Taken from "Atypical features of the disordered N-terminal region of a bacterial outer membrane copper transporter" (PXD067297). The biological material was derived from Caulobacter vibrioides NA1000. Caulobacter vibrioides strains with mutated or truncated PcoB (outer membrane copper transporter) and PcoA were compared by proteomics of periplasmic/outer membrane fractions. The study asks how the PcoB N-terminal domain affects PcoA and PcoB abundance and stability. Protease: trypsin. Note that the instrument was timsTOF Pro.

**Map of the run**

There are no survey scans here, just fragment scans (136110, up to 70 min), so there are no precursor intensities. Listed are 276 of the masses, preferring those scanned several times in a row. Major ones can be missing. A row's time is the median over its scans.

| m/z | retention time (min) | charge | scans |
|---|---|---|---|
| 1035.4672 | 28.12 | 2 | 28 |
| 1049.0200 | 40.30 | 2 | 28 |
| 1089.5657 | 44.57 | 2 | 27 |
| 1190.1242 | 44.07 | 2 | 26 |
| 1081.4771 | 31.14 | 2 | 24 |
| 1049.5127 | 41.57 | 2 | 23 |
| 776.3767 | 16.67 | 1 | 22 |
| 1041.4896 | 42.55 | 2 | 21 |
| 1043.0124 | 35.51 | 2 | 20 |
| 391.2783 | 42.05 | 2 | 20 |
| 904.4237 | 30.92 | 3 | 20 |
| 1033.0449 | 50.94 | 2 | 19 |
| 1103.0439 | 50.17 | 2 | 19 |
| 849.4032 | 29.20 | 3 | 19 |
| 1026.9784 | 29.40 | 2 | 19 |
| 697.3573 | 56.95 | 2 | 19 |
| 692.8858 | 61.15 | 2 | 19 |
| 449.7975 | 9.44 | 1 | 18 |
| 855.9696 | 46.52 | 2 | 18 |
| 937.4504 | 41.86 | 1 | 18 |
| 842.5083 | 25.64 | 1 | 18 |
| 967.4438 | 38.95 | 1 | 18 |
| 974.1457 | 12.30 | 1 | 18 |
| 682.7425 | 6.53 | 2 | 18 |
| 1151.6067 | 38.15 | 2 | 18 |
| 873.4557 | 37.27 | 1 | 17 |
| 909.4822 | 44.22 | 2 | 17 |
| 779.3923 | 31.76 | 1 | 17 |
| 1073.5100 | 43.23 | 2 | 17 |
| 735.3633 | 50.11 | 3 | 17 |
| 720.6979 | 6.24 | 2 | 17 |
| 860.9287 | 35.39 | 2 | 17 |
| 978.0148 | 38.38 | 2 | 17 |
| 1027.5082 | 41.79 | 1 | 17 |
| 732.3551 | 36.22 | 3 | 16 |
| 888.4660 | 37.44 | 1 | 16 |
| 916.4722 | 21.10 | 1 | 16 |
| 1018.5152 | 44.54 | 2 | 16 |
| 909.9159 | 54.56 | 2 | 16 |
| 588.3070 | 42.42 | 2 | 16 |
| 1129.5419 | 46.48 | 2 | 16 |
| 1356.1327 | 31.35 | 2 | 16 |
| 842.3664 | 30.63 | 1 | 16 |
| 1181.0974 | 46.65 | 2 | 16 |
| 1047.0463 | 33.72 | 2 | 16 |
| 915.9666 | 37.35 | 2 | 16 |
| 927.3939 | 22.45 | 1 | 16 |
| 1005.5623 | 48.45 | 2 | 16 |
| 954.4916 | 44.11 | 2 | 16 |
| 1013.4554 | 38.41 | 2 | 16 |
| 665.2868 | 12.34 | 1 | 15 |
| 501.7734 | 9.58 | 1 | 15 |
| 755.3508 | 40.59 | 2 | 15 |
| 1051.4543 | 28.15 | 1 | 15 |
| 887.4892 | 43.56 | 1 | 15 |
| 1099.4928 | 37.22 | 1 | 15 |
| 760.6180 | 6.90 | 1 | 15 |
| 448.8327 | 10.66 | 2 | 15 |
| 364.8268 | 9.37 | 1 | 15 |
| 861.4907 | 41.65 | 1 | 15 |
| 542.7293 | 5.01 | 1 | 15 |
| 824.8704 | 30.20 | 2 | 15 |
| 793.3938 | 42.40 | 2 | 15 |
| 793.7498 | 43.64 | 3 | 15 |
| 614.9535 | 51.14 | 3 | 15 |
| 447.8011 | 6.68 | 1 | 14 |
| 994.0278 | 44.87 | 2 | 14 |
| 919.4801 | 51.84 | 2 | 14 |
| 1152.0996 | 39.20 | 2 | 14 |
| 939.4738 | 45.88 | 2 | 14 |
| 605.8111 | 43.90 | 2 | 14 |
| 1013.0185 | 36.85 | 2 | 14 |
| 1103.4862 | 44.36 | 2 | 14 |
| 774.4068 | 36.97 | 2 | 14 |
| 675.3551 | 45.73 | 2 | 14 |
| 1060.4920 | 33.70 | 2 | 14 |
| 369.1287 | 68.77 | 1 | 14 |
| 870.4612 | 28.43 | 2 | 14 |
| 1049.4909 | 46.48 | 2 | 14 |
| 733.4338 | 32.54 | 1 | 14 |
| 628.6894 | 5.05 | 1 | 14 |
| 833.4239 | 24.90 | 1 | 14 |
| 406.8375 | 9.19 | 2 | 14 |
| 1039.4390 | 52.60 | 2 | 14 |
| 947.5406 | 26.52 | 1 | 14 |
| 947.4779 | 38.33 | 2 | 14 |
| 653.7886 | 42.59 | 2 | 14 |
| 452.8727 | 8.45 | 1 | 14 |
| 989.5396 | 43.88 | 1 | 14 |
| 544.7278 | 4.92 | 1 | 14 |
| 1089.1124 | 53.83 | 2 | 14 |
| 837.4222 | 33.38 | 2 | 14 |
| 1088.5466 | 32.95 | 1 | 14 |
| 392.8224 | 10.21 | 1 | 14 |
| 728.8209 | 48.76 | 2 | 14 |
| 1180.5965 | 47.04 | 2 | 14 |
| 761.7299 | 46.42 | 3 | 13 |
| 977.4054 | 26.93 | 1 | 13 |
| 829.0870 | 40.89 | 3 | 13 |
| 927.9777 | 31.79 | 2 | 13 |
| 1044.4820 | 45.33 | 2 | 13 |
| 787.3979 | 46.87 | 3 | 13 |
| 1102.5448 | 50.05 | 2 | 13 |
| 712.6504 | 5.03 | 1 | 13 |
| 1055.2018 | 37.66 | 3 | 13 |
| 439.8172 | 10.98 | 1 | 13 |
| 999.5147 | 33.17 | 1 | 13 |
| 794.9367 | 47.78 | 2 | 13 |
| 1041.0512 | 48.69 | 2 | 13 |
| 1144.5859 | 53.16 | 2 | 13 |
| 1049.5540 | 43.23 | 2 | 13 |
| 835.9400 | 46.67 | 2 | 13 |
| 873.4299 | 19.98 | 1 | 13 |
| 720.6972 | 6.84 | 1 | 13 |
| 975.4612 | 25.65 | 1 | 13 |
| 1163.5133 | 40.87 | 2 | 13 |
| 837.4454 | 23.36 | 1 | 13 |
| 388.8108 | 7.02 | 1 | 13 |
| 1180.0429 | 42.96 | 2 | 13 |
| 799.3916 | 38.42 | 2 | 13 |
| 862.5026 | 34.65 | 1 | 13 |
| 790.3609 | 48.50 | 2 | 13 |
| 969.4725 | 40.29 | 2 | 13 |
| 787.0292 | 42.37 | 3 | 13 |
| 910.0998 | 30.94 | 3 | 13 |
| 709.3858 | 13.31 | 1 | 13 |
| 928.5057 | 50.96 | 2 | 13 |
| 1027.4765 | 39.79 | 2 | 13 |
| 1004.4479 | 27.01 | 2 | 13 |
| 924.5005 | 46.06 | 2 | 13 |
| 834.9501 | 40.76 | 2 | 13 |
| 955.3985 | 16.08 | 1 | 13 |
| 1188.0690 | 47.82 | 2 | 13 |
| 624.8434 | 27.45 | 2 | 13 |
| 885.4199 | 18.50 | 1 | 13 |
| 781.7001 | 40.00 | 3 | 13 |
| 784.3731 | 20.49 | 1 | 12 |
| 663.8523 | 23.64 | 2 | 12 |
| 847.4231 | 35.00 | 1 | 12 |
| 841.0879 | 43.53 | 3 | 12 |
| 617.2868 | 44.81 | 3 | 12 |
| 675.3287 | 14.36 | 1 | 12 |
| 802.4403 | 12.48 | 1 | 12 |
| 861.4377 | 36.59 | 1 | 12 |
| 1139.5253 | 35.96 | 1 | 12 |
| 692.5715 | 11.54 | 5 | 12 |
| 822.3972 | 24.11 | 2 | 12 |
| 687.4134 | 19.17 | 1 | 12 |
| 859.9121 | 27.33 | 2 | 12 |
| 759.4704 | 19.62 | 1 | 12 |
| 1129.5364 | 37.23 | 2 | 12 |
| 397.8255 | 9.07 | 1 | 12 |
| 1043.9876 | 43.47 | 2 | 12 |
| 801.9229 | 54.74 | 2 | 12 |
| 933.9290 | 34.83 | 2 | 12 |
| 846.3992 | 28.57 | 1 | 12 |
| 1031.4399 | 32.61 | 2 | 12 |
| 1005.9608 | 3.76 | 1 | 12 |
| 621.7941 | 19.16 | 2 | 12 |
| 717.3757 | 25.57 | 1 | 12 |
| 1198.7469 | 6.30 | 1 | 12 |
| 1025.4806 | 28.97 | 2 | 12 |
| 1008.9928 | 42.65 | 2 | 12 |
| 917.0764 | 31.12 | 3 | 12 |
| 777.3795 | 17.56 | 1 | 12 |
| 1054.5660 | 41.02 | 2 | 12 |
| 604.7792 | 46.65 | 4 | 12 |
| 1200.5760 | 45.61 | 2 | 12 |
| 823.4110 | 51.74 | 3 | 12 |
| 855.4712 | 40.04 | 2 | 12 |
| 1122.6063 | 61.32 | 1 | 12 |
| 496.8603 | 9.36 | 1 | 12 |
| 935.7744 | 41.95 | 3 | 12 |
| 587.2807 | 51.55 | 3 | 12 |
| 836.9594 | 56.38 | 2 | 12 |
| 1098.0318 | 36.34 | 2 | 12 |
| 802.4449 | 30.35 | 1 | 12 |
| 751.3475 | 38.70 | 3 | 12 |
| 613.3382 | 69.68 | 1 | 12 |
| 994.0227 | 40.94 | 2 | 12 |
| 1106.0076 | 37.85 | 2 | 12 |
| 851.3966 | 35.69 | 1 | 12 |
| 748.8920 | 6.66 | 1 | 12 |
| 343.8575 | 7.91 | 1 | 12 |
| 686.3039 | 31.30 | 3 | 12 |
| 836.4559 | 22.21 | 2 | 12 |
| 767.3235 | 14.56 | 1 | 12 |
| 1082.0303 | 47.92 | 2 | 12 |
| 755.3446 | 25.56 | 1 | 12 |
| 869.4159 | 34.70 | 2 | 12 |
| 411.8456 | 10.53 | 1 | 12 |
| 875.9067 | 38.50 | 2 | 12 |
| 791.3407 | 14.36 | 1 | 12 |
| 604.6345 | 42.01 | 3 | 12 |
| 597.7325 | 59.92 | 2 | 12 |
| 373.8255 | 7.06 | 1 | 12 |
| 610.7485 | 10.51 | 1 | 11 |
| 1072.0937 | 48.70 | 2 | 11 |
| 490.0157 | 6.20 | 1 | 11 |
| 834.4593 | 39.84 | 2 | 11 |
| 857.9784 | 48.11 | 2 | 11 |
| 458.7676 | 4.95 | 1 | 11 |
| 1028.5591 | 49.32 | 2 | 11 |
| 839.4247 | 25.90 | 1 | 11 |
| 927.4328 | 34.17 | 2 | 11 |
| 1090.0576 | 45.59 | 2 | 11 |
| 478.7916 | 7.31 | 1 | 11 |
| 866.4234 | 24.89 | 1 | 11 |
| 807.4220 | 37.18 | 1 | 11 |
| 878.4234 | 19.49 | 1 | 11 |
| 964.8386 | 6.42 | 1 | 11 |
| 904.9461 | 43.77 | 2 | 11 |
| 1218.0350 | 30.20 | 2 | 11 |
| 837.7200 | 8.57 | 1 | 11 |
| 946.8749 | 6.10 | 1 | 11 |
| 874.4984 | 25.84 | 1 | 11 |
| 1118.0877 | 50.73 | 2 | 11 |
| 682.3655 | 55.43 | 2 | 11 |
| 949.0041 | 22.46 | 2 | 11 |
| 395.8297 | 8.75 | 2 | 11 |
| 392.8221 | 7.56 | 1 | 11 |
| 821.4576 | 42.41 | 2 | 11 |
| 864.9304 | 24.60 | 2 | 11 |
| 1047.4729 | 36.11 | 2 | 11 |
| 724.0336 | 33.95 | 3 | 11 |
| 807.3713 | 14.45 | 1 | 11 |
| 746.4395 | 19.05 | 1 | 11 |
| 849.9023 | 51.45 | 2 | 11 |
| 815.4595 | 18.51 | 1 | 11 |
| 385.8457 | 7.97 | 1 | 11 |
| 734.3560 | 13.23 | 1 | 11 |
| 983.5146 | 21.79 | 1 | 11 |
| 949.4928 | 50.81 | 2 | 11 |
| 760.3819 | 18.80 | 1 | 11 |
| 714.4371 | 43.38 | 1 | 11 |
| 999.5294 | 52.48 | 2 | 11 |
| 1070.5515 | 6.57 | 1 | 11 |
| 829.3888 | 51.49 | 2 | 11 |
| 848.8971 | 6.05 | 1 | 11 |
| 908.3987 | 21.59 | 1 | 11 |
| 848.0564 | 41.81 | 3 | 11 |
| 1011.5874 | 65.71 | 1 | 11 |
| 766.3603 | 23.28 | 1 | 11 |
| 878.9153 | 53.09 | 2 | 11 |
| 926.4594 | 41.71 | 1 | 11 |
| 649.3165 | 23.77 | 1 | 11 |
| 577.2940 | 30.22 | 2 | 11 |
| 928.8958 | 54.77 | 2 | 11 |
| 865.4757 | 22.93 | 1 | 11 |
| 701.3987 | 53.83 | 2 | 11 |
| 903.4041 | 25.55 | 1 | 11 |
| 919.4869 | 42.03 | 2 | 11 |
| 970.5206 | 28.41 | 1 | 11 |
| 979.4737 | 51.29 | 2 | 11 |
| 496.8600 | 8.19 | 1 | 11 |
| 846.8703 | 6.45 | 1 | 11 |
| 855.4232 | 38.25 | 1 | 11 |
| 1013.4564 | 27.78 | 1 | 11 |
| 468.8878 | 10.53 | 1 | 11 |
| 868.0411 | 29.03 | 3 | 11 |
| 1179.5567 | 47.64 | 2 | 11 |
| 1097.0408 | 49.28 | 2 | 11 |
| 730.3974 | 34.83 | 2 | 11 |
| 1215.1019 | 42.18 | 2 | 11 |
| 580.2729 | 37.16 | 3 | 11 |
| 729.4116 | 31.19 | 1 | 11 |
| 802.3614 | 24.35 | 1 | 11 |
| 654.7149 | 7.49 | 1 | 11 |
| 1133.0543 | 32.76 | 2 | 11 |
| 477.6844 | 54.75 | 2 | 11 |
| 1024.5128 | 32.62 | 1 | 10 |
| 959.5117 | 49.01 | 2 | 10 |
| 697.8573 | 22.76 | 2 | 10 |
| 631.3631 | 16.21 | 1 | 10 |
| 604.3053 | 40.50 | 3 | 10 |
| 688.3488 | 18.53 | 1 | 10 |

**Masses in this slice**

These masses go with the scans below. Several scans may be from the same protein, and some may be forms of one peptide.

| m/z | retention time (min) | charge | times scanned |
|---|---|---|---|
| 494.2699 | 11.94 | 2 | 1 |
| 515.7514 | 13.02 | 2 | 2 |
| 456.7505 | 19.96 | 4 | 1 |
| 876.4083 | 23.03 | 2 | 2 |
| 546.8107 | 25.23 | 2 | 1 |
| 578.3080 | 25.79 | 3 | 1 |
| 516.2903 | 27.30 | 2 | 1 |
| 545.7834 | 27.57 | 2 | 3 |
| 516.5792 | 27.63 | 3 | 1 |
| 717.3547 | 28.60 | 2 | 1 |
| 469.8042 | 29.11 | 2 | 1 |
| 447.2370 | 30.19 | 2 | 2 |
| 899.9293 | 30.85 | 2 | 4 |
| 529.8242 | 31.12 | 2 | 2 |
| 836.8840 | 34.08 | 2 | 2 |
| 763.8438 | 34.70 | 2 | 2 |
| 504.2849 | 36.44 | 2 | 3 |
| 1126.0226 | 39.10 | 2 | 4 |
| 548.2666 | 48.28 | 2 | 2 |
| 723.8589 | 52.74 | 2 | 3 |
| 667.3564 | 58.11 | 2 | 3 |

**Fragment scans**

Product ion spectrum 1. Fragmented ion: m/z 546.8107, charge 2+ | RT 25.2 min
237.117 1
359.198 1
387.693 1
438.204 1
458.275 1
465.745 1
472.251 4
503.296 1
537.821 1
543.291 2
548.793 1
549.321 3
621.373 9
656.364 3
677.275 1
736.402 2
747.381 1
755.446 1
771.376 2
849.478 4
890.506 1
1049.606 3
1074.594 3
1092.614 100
Putative peptide: SRLDAIVYR - confident
Source protein: Small ribosomal subunit protein uS4 (rpsD, B8H053)
Peak annotations: 472.25 is b4 | 503.30 is y8++ | 543.29 is b5 | 621.37 is y5 | 656.36 is b6 | 736.40 is y6 | 755.45 is b7 | 849.48 is y7 | 1092.61 is p

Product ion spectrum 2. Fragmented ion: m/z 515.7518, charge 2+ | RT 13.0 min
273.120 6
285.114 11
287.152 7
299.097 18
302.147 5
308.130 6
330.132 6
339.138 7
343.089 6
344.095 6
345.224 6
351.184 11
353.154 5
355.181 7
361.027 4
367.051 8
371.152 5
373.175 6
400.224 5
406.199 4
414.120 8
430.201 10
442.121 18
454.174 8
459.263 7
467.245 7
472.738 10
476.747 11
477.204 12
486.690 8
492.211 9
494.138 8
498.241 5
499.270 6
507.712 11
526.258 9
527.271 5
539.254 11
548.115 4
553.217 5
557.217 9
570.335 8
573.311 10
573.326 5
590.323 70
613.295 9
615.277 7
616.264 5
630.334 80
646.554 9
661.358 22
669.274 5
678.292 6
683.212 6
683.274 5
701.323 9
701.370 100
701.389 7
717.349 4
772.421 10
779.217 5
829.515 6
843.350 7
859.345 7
Putative peptide: SGGGAAGNNGIR - confident
Source protein: Peptidyl-tRNA hydrolase (pth, B8GZU8)
Peak annotations: 345.22 is y3 | 351.18 is y7++ | 459.26 is y4 | 573.31 is y5 | 630.33 is y6 | 701.37 is y7

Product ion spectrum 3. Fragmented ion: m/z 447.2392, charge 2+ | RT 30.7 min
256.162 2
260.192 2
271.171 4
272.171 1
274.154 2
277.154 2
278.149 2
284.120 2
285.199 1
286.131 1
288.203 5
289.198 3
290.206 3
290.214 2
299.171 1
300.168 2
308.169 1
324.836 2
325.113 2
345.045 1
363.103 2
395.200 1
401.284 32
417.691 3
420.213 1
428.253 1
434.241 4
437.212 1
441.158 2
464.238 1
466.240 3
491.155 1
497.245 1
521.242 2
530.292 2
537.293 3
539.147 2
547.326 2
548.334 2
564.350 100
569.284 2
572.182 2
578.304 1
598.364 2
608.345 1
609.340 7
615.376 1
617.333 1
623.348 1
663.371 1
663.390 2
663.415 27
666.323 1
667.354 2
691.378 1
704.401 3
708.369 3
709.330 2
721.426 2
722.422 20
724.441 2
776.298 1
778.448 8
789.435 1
Putative peptide: DDVYLLR - confident
Source protein: 2-oxoglutarate dehydrogenase E1 component (sucA, A0A0H3C4B5)
Peak annotations: 271.17 is y2-NH3 | 277.15 is int YL | 288.20 is y2 | 401.28 is y3 | 547.33 is y4-NH3 | 564.35 is y4 | 663.42 is y5 | 778.45 is y6

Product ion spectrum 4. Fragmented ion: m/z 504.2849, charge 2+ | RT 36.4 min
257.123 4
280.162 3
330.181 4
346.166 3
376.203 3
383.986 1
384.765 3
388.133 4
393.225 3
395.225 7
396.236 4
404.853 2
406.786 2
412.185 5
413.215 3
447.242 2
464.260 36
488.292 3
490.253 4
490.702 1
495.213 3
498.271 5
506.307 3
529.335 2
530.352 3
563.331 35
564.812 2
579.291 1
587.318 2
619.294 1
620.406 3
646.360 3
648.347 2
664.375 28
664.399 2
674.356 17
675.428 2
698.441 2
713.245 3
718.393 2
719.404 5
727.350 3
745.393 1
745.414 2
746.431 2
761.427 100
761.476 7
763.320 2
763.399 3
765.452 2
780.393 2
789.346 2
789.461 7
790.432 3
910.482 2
Putative peptide: FVPTVFAAR - confident
Source protein: Small ribosomal subunit protein uS4 (rpsD, B8H053)
Peak annotations: 447.24 is y4-NH3 | 464.26 is y4 | 563.33 is y5 | 587.32 is int PTVFAA | 646.36 is y6-H2O | 664.38 is y6 | 761.43 is y7

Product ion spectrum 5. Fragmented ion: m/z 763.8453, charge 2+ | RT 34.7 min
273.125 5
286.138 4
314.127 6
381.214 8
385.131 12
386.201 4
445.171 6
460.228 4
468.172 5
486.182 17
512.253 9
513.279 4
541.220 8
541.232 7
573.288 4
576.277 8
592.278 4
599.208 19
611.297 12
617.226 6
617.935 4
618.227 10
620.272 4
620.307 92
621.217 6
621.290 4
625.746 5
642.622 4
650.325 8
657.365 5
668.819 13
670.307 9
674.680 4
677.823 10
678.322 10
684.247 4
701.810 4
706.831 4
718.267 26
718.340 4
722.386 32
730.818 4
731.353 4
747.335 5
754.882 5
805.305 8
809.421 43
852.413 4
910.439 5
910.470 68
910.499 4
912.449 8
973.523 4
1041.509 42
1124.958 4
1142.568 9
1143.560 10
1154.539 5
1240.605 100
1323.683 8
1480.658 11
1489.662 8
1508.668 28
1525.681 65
Putative peptide: GDDPTMTSPLMYAK - confident
Source protein: 2-oxoglutarate dehydrogenase E1 component (sucA, A0A0H3C4B5)
Peak annotations: 286.14 is int TSP | 381.21 is y3 | 385.13 is b4 | 445.17 is int DPTM | 468.17 is b5-H2O | 486.18 is b5 | 512.25 is y4 | 599.21 is b6-H2O | 611.30 is y11-H2O++ | 617.23 is b6 | 620.31 is y11++ | 668.82 is y12-H2O++ | 677.82 is y12++ | 678.32 is y12++ iso1 | 718.27 is b7 | 722.39 is y6 | 805.31 is b8 | 809.42 is y7 | 910.47 is y8 | 1041.51 is y9 | 1142.57 is y10

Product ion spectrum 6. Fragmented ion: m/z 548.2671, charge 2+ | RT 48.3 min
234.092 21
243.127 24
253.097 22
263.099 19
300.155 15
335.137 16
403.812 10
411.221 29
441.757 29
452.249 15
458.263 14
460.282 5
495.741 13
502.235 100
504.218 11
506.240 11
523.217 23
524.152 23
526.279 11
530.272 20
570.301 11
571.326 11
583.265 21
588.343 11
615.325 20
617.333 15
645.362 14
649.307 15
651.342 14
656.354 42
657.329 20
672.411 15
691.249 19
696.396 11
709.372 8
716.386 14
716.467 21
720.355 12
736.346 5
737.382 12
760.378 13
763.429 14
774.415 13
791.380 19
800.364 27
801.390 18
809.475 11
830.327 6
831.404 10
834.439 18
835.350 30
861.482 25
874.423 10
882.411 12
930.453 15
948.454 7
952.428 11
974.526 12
Putative peptide: unknown

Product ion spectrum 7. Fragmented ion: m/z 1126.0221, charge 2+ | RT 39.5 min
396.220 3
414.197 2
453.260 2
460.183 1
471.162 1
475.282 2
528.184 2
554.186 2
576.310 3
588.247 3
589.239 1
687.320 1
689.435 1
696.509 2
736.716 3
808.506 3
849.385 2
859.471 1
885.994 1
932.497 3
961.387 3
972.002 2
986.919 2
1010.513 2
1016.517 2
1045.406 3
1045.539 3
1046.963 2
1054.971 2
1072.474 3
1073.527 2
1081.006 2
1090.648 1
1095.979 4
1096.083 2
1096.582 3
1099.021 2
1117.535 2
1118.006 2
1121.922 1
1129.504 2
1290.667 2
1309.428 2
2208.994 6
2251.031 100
Putative peptide: DNMQVVNC(cam)TTPANYFHALR - tentative
Source protein: 2-oxoglutarate dehydrogenase E1 component (sucA, A0A0H3C4B5), if the peptide is right
Peak annotations: 471.16 is b4-H2O | 588.25 is b5 | 687.32 is b6 | 961.39 is b8 | 1045.41 is b9-NH3 | 1290.67 is y11 | 2251.03 is p

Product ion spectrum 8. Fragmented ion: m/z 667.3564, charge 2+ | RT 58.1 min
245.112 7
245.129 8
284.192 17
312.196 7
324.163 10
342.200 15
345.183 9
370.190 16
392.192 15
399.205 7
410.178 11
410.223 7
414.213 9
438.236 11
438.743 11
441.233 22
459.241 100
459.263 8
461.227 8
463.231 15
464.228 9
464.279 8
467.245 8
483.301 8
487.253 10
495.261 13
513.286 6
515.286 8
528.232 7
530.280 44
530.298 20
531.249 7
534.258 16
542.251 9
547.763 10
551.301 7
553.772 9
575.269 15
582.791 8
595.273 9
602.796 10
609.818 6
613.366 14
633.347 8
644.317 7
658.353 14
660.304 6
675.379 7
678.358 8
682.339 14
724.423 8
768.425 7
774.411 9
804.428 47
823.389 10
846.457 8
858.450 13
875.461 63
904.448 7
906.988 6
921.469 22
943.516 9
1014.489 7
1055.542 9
Putative peptide: AVLEPFFAPTLE - leaning
Source protein: Limonene-1,2-epoxide hydrolase (CCNA_03056, A0A0H3CC86), if the peptide is right
Peak annotations: 284.19 is b3 | 342.20 is int VLE | 392.19 is int PFF | 441.23 is y4-H2O | 459.24 is y4 | 463.23 is int PFFA | 487.25 is int LEPF | 530.28 is y5 | 658.35 is p-H2O++ | 804.43 is b7 | 875.46 is b8 | 921.47 is y8 | 1055.54 is b10-H2O

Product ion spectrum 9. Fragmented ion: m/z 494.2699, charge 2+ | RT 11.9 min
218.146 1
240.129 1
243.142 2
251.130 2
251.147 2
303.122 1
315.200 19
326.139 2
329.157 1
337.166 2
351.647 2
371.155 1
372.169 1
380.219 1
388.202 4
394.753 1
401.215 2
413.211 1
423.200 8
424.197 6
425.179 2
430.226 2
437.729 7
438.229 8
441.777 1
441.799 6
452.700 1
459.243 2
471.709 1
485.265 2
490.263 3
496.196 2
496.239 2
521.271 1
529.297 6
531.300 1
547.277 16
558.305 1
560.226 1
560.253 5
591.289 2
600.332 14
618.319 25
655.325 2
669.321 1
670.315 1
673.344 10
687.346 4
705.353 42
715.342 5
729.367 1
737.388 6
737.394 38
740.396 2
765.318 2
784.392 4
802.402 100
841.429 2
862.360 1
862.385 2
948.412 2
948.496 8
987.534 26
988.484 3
Putative peptide: IHHAVDPAK - confident
Source protein: Integral membrane protein (CCNA_00352, A0A0H3C4C4)
Peak annotations: 218.15 is y2 | 251.15 is b2 | 315.20 is y3 | 337.17 is b6++ | 388.20 is b3 | 430.23 is y4 | 437.73 is y8++ | 459.24 is b4 | 485.27 is p-H2O++ | 529.30 is y5 | 558.31 is b5 | 600.33 is y6 | 655.33 is b6-H2O | 673.34 is b6 | 737.39 is y7 | 841.43 is b8 | 987.53 is p

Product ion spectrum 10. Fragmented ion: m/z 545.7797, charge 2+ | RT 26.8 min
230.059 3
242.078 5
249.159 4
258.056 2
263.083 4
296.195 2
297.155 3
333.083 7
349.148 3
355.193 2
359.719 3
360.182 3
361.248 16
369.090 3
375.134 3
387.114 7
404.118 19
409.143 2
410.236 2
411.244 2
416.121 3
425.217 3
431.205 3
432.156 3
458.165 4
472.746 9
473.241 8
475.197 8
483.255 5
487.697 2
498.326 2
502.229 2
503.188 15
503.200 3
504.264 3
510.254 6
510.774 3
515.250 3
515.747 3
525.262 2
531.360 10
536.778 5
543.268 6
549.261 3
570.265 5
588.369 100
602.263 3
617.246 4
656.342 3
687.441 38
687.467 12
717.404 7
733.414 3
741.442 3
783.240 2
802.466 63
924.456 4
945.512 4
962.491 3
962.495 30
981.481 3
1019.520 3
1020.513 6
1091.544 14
Putative peptide: AGC(cam)DVGGITLK - confident
Source protein: 2-oxoglutarate dehydrogenase E1 component (sucA, A0A0H3C4B5)
Peak annotations: 333.08 is int GC(cam)D | 361.25 is y3 | 375.13 is int C(cam)DV | 404.12 is b4 | 432.16 is int GC(cam)DV | 472.75 is y9-H2O++ | 473.24 is y9-NH3++ | 475.20 is a5 | 503.19 is b5 | 510.25 is y10++ | 531.36 is y5 | 536.78 is p-H2O++ | 588.37 is y6 | 617.25 is b7 | 687.44 is y7 | 802.47 is y8 | 962.50 is y9 | 1019.52 is y10

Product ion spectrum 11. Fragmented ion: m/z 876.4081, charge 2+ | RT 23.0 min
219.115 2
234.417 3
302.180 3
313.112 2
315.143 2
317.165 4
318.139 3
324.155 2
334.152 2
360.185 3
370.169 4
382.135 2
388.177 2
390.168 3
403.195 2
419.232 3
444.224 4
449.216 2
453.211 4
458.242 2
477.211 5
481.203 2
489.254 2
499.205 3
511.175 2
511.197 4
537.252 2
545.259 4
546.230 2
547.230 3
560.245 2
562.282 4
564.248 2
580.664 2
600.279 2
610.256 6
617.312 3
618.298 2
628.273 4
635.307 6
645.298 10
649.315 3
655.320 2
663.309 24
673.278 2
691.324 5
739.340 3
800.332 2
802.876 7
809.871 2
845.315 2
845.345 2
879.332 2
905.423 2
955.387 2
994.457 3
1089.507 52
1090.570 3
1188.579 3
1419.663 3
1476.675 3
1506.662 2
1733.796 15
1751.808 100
Putative peptide: FQGGSSVPSDVEGSGDVK - confident
Source protein: 2-oxoglutarate dehydrogenase E1 component (sucA, A0A0H3C4B5)
Peak annotations: 315.14 is b3-H2O | 449.22 is a5 | 453.21 is y9++ | 477.21 is b5 | 545.26 is y11++ | 546.23 is b6-H2O | 562.28 is y6 | 564.25 is b6 | 645.30 is b7-H2O | 663.31 is b7 | 691.32 is y7 | 802.88 is y17++ | 905.42 is y9 | 1089.51 is y11 | 1188.58 is y12 | 1419.66 is y15 | 1476.68 is y16 | 1506.66 is b16 | 1751.81 is p

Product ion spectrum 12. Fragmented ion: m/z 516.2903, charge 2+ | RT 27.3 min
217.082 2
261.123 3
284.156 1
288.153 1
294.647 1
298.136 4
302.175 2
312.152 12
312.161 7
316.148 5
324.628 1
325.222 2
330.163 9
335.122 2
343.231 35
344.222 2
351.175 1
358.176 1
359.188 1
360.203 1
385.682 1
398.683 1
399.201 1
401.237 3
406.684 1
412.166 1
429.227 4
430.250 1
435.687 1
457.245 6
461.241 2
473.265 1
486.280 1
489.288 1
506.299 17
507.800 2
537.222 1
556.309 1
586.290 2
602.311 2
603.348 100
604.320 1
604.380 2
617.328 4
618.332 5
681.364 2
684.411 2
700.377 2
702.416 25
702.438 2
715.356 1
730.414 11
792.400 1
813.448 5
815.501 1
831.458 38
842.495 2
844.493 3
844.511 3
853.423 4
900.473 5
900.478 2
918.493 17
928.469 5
Putative peptide: LSEVPYPVK - confident
Source protein: Small ribosomal subunit protein uS4 (rpsD, B8H053)
Peak annotations: 217.08 is int SE | 261.12 is int PY | 302.18 is y5++ | 312.15 is b3-H2O | 316.15 is int SEV | 325.22 is y3-H2O | 330.16 is b3 | 343.23 is y3 | 358.18 is int PYP | 401.24 is a4 | 429.23 is b4 | 457.25 is int VPYP | 506.30 is y4 | 603.35 is y5 | 702.42 is y6 | 813.45 is y7-H2O | 831.46 is y7 | 900.48 is y8-H2O | 918.49 is y8

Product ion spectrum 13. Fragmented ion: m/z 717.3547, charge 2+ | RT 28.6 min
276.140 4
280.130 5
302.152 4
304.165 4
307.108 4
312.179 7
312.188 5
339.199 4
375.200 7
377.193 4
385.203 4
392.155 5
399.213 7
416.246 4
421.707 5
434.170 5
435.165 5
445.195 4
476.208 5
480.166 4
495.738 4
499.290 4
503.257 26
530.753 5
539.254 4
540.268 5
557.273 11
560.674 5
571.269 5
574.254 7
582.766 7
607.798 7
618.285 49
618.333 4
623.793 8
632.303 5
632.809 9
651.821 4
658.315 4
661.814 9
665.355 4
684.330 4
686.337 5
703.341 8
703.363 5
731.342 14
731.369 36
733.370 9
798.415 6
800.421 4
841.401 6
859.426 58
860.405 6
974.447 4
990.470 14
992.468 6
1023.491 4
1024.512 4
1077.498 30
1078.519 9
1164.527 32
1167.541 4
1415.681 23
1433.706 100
Putative peptide: LSMKAAEEAAGAER - fairly confident
Source protein: ATP-binding protein (CA606_12190, A0A290MZG9)
Peak annotations: 304.17 is y2 | 375.20 is y3 | 421.71 is b8-H2O++ | 503.26 is y5 | 557.27 is y6-NH3 | 651.82 is y13-H2O++ | 703.34 is y7 | 731.37 is b7 | 860.41 is b8 | 974.45 is y10 | 1433.71 is p

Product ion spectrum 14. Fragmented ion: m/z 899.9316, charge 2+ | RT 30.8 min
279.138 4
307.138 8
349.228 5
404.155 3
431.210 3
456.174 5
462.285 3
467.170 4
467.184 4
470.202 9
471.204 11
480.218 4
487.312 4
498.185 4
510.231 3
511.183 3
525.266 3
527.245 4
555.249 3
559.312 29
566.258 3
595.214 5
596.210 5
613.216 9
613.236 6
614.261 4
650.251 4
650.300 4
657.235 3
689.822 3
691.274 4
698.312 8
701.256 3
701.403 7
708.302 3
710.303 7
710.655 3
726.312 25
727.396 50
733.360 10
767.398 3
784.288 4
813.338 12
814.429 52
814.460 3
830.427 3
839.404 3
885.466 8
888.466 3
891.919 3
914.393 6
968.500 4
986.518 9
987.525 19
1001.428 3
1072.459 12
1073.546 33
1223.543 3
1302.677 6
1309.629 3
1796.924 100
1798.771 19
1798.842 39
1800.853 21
Putative peptide: GGGYYDISTASPAPDLSK - fairly confident
Source protein: Lipoprotein (CCNA_03313, A0A0H3CC11)
Peak annotations: 559.31 is y5 | 595.21 is b6-H2O | 613.22 is b6 | 698.31 is a7 | 708.30 is b7-H2O | 726.31 is b7 | 727.40 is y7 | 813.34 is b8 | 814.43 is y8 | 885.47 is y9 | 914.39 is b9 | 968.50 is y10-H2O | 986.52 is y10 | 1072.46 is b11 | 1073.55 is y11 | 1798.84 is p

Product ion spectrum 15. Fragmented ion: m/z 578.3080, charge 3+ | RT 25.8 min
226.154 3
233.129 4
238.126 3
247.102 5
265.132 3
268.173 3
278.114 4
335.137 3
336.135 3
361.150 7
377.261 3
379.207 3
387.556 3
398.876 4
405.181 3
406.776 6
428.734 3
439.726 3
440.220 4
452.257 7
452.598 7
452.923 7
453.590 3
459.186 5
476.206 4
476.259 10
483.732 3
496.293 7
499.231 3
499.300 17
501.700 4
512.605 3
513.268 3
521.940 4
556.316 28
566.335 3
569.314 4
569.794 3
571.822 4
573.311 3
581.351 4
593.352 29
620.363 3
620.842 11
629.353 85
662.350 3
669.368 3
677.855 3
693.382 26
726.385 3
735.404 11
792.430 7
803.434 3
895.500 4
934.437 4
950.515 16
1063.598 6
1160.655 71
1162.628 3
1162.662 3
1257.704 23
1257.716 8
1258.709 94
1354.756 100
Putative peptide: YTNPPPIGTVHGPAGVR - confident
Source protein: Limonene-1,2-epoxide hydrolase (CCNA_03056, A0A0H3CC86)
Peak annotations: 361.15 is b3-H2O | 452.26 is y14+++ | 459.19 is b4-NH3 | 476.21 is b4 | 499.30 is y5 | 556.32 is y6 | 571.82 is y12-H2O++ | 620.36 is y13-H2O++ | 620.84 is y13-NH3++ | 629.35 is y13++ | 669.37 is y14-NH3++ | 693.38 is y7 | 726.39 is y15-NH3++ | 950.52 is y10 | 1063.60 is y11 | 1160.66 is y12 | 1257.70 is y13 | 1354.76 is y14

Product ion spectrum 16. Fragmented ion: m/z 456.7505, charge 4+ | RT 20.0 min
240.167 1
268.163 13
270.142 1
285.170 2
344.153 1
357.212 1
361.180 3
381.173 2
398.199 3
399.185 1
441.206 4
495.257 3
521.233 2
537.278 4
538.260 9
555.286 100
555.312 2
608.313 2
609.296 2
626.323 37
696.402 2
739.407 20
Putative peptide: none found

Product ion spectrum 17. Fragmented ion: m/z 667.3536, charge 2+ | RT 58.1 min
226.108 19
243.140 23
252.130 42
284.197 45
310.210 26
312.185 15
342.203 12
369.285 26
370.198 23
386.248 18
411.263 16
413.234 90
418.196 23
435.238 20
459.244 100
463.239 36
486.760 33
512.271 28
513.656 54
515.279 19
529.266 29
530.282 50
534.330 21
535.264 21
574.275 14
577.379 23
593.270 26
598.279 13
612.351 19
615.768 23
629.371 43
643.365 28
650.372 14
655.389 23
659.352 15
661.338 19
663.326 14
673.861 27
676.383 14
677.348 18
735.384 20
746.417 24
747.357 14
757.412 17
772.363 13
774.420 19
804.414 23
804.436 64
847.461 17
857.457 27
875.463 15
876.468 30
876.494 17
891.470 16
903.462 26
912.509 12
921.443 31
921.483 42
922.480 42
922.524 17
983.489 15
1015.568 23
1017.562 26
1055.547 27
Putative peptide: AVLEPFFAPTLE - fairly confident
Source protein: Limonene-1,2-epoxide hydrolase (CCNA_03056, A0A0H3CC86)
Peak annotations: 284.20 is b3 | 342.20 is int VLE | 413.23 is b4 | 459.24 is y4 | 512.27 is y5-H2O | 530.28 is y5 | 661.34 is int PFFAPT | 677.35 is y6 | 804.44 is b7 | 857.46 is b8-H2O | 875.46 is b8 | 903.46 is y8-H2O | 921.48 is y8 | 922.48 is y8 iso1 | 1055.55 is b10-H2O

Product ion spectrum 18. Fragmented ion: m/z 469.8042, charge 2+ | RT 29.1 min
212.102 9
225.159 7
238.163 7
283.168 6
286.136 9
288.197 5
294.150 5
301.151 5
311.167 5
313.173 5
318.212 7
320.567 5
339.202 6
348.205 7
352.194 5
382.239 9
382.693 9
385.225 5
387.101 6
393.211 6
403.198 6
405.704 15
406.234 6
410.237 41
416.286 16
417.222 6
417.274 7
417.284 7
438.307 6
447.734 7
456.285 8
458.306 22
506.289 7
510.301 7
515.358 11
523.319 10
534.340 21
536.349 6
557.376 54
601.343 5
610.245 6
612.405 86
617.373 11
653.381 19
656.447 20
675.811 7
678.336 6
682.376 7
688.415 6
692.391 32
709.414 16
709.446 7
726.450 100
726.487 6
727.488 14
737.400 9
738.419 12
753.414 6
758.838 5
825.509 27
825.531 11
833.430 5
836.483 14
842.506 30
Putative peptide: IVNPVVIGK - confident
Source protein: 2-oxoglutarate dehydrogenase E1 component (sucA, A0A0H3C4B5)
Peak annotations: 410.24 is int VNPV | 416.29 is y4 | 506.29 is b5-NH3 | 515.36 is y5 | 523.32 is b5 | 612.41 is y6 | 709.41 is y7-NH3 | 726.45 is y7 | 825.51 is y8

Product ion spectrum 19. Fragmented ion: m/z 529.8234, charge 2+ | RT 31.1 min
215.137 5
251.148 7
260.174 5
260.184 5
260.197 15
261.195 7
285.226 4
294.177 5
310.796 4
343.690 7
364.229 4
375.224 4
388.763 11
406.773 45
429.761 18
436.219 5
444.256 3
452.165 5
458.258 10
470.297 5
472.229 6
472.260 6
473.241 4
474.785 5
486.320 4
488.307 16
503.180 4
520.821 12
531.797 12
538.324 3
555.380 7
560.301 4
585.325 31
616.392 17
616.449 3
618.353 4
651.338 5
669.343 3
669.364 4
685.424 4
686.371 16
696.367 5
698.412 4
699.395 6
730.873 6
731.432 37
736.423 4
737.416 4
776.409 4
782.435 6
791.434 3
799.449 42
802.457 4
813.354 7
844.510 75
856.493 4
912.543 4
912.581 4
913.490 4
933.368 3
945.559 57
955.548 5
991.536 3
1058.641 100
Putative peptide: LTLDKLDIK - confident
Source protein: 2-oxoglutarate dehydrogenase E1 component (sucA, A0A0H3C4B5)
Peak annotations: 215.14 is b2 | 260.20 is y2 | 375.22 is y3 | 458.26 is int TLDK | 470.30 is y4-H2O | 488.31 is y4 | 520.82 is p-H2O++ | 616.39 is y5 | 731.43 is y6 | 782.44 is b7-NH3 | 799.45 is b7 | 844.51 is y7 | 912.54 is b8 | 945.56 is y8 | 1058.64 is p

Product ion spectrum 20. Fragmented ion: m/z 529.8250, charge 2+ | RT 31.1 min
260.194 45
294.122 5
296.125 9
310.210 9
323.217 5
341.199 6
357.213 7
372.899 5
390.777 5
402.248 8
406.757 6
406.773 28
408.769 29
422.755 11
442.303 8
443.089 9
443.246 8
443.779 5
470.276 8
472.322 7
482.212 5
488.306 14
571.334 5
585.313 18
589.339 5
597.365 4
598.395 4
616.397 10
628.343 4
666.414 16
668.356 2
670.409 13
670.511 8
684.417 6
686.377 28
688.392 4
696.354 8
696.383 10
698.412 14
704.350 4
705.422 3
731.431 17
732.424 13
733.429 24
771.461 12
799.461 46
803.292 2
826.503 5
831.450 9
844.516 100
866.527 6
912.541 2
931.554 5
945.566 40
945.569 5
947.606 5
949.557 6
Same precursor as scan 19 and at about the same time. The peaks in common include that scan's b7, b8, y2, y4, y5, y6, y7 and y8.
Putative peptide: LTLDKLDIK - confident
Source protein: 2-oxoglutarate dehydrogenase E1 component (sucA, A0A0H3C4B5)
Peak annotations: 260.19 is y2 | 310.21 is b3-H2O | 357.21 is y3-H2O | 422.76 is y7++ | 443.25 is b4 | 488.31 is y4 | 571.33 is b5 | 598.40 is y5-H2O | 616.40 is y5 | 666.41 is b6-H2O | 684.42 is b6 | 731.43 is y6 | 771.46 is a7 | 799.46 is b7 | 826.50 is y7-H2O | 844.52 is y7 | 912.54 is b8 | 945.57 is y8

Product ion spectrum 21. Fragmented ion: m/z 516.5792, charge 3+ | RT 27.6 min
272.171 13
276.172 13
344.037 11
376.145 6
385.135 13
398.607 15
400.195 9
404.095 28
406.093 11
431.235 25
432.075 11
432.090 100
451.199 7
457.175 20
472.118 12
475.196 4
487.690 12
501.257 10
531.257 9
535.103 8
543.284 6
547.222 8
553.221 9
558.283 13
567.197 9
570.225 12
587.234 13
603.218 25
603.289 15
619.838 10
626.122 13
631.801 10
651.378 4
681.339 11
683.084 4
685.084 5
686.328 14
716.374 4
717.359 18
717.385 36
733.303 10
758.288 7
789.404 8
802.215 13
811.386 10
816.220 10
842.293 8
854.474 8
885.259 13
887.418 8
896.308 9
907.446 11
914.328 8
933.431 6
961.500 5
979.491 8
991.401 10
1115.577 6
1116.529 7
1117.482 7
Putative peptide: DAVM(ox)HYVLGDFHK - confident
Source protein: Peptidyl-tRNA hydrolase (pth, B8GZU8)
Peak annotations: 431.24 is y3 | 558.28 is y9++ | 570.23 is b5 | 603.29 is y5 | 631.80 is y10++ | 681.34 is y11++ | 716.37 is y6 | 733.30 is b6 | 1115.58 is y9 | 1117.48 is b10

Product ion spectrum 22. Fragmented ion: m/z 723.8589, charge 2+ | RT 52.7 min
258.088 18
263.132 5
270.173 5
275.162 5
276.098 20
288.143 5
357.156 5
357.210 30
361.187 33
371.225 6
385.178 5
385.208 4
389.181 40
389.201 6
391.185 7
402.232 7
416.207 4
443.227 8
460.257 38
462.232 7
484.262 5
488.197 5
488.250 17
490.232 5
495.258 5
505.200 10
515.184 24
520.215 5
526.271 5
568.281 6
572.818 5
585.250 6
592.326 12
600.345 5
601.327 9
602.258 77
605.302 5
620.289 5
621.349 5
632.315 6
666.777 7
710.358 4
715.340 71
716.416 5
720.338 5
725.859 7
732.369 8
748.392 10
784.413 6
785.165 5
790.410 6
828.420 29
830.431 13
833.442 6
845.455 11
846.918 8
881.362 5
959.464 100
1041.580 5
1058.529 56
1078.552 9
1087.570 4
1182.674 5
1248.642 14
Putative peptide: MSGLVMLLPHGYE - confident
Source protein: 2-oxoglutarate dehydrogenase E1 component (sucA, A0A0H3C4B5)
Peak annotations: 258.09 is b3-H2O | 276.10 is b3 | 357.21 is int SGLV | 361.19 is a4 | 389.18 is b4 | 460.26 is a5 | 488.25 is b5 | 505.20 is y4 | 602.26 is y5 | 715.34 is y6 | 732.37 is b7 | 828.42 is y7 | 845.46 is b8 | 959.46 is y8 | 1058.53 is y9

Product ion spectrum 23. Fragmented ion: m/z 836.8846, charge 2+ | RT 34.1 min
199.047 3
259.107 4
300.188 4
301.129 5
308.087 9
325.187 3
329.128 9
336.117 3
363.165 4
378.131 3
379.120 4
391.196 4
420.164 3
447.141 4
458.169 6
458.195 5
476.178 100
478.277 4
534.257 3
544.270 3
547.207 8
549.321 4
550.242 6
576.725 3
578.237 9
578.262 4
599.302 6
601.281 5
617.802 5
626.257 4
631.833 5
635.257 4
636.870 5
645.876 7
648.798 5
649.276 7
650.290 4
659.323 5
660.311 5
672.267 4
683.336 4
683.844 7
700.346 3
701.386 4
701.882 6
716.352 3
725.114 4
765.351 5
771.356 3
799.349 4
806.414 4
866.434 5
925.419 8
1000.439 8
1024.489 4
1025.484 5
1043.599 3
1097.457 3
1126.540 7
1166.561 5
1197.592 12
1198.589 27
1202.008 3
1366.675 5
Putative peptide: LDYDAAVQHLAPAC(cam)E - confident
Source protein: Limonene-1,2-epoxide hydrolase (CCNA_03056, A0A0H3CC86)
Peak annotations: 308.09 is y2 | 329.13 is int PAC(cam) | 379.12 is y3 | 458.17 is y4-H2O | 476.18 is y4 | 478.28 is int VQHL | 547.21 is y5 | 578.24 is b5 | 599.30 is b11++ | 649.28 is b6 | 660.31 is y6 | 683.34 is b13++ | 925.42 is y8 | 1024.49 is y9 | 1126.54 is b10 | 1166.56 is y11 | 1197.59 is b11

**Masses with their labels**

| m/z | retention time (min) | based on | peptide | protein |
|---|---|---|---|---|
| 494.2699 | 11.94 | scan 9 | IHHAVDPAK | Integral membrane protein (A0A0H3C4C4) |
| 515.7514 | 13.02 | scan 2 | SGGGAAGNNGIR | pth |
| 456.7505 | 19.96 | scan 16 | unlabelled | - |
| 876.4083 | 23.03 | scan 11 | FQGGSSVPSDVEGSGDVK | sucA |
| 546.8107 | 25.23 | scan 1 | SRLDAIVYR | rpsD |
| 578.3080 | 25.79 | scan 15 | YTNPPPIGTVHGPAGVR | Limonene-1,2-epoxide hydrolase (A0A0H3CC86) |
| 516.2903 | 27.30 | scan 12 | LSEVPYPVK | rpsD |
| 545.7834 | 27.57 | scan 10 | AGC(cam)DVGGITLK | sucA |
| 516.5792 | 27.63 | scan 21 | DAVM(ox)HYVLGDFHK | pth |
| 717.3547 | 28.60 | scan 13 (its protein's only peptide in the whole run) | LSMKAAEEAAGAER | ATP-binding protein (A0A290MZG9) (rests on one peptide) |
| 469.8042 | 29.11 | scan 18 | IVNPVVIGK | sucA |
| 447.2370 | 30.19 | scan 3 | DDVYLLR | sucA |
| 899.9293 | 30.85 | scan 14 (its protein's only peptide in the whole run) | GGGYYDISTASPAPDLSK | Lipoprotein (A0A0H3CC11) (rests on one peptide) |
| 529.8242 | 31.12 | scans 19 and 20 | LTLDKLDIK | sucA |
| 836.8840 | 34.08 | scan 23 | LDYDAAVQHLAPAC(cam)E | Limonene-1,2-epoxide hydrolase (A0A0H3CC86) |
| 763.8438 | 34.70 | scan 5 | GDDPTMTSPLMYAK | sucA |
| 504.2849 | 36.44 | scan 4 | FVPTVFAAR | rpsD |
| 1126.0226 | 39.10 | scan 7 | DNMQVVNC(cam)TTPANYFHALR (uncertain) | sucA, if the peptide is right |
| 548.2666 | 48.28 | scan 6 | unlabelled | - |
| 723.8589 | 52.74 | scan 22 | MSGLVMLLPHGYE | sucA |
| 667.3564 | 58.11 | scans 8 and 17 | AVLEPFFAPTLE | Limonene-1,2-epoxide hydrolase (A0A0H3CC86) |

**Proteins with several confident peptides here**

- Scans 1, 4 and 12: 3 peptides of Small ribosomal subunit protein uS4 (rpsD, B8H053). These scans cover residues 94-102, 105-113 and 185-193 of its 205 residues.
- Scans 2 and 21: 2 peptides of Peptidyl-tRNA hydrolase (pth, B8GZU8). These scans cover residues 108-119 and 143-155 of its 205 residues.
- Scans 3, 5, 10, 11, 18, 19, 20 and 22: 7 peptides of 2-oxoglutarate dehydrogenase E1 component (sucA, A0A0H3C4B5). These scans cover residues 315-332, 361-369, 502-515, 753-765, 852-862, 891-897 and 943-951 of its 987 residues. Scan 7 may belong here too.
- Scans 15, 17 and 23: 3 peptides of Limonene-1,2-epoxide hydrolase (CCNA_03056, A0A0H3CC86). These scans cover residues 22-65 of its 129 residues. Scan 8 may belong here too.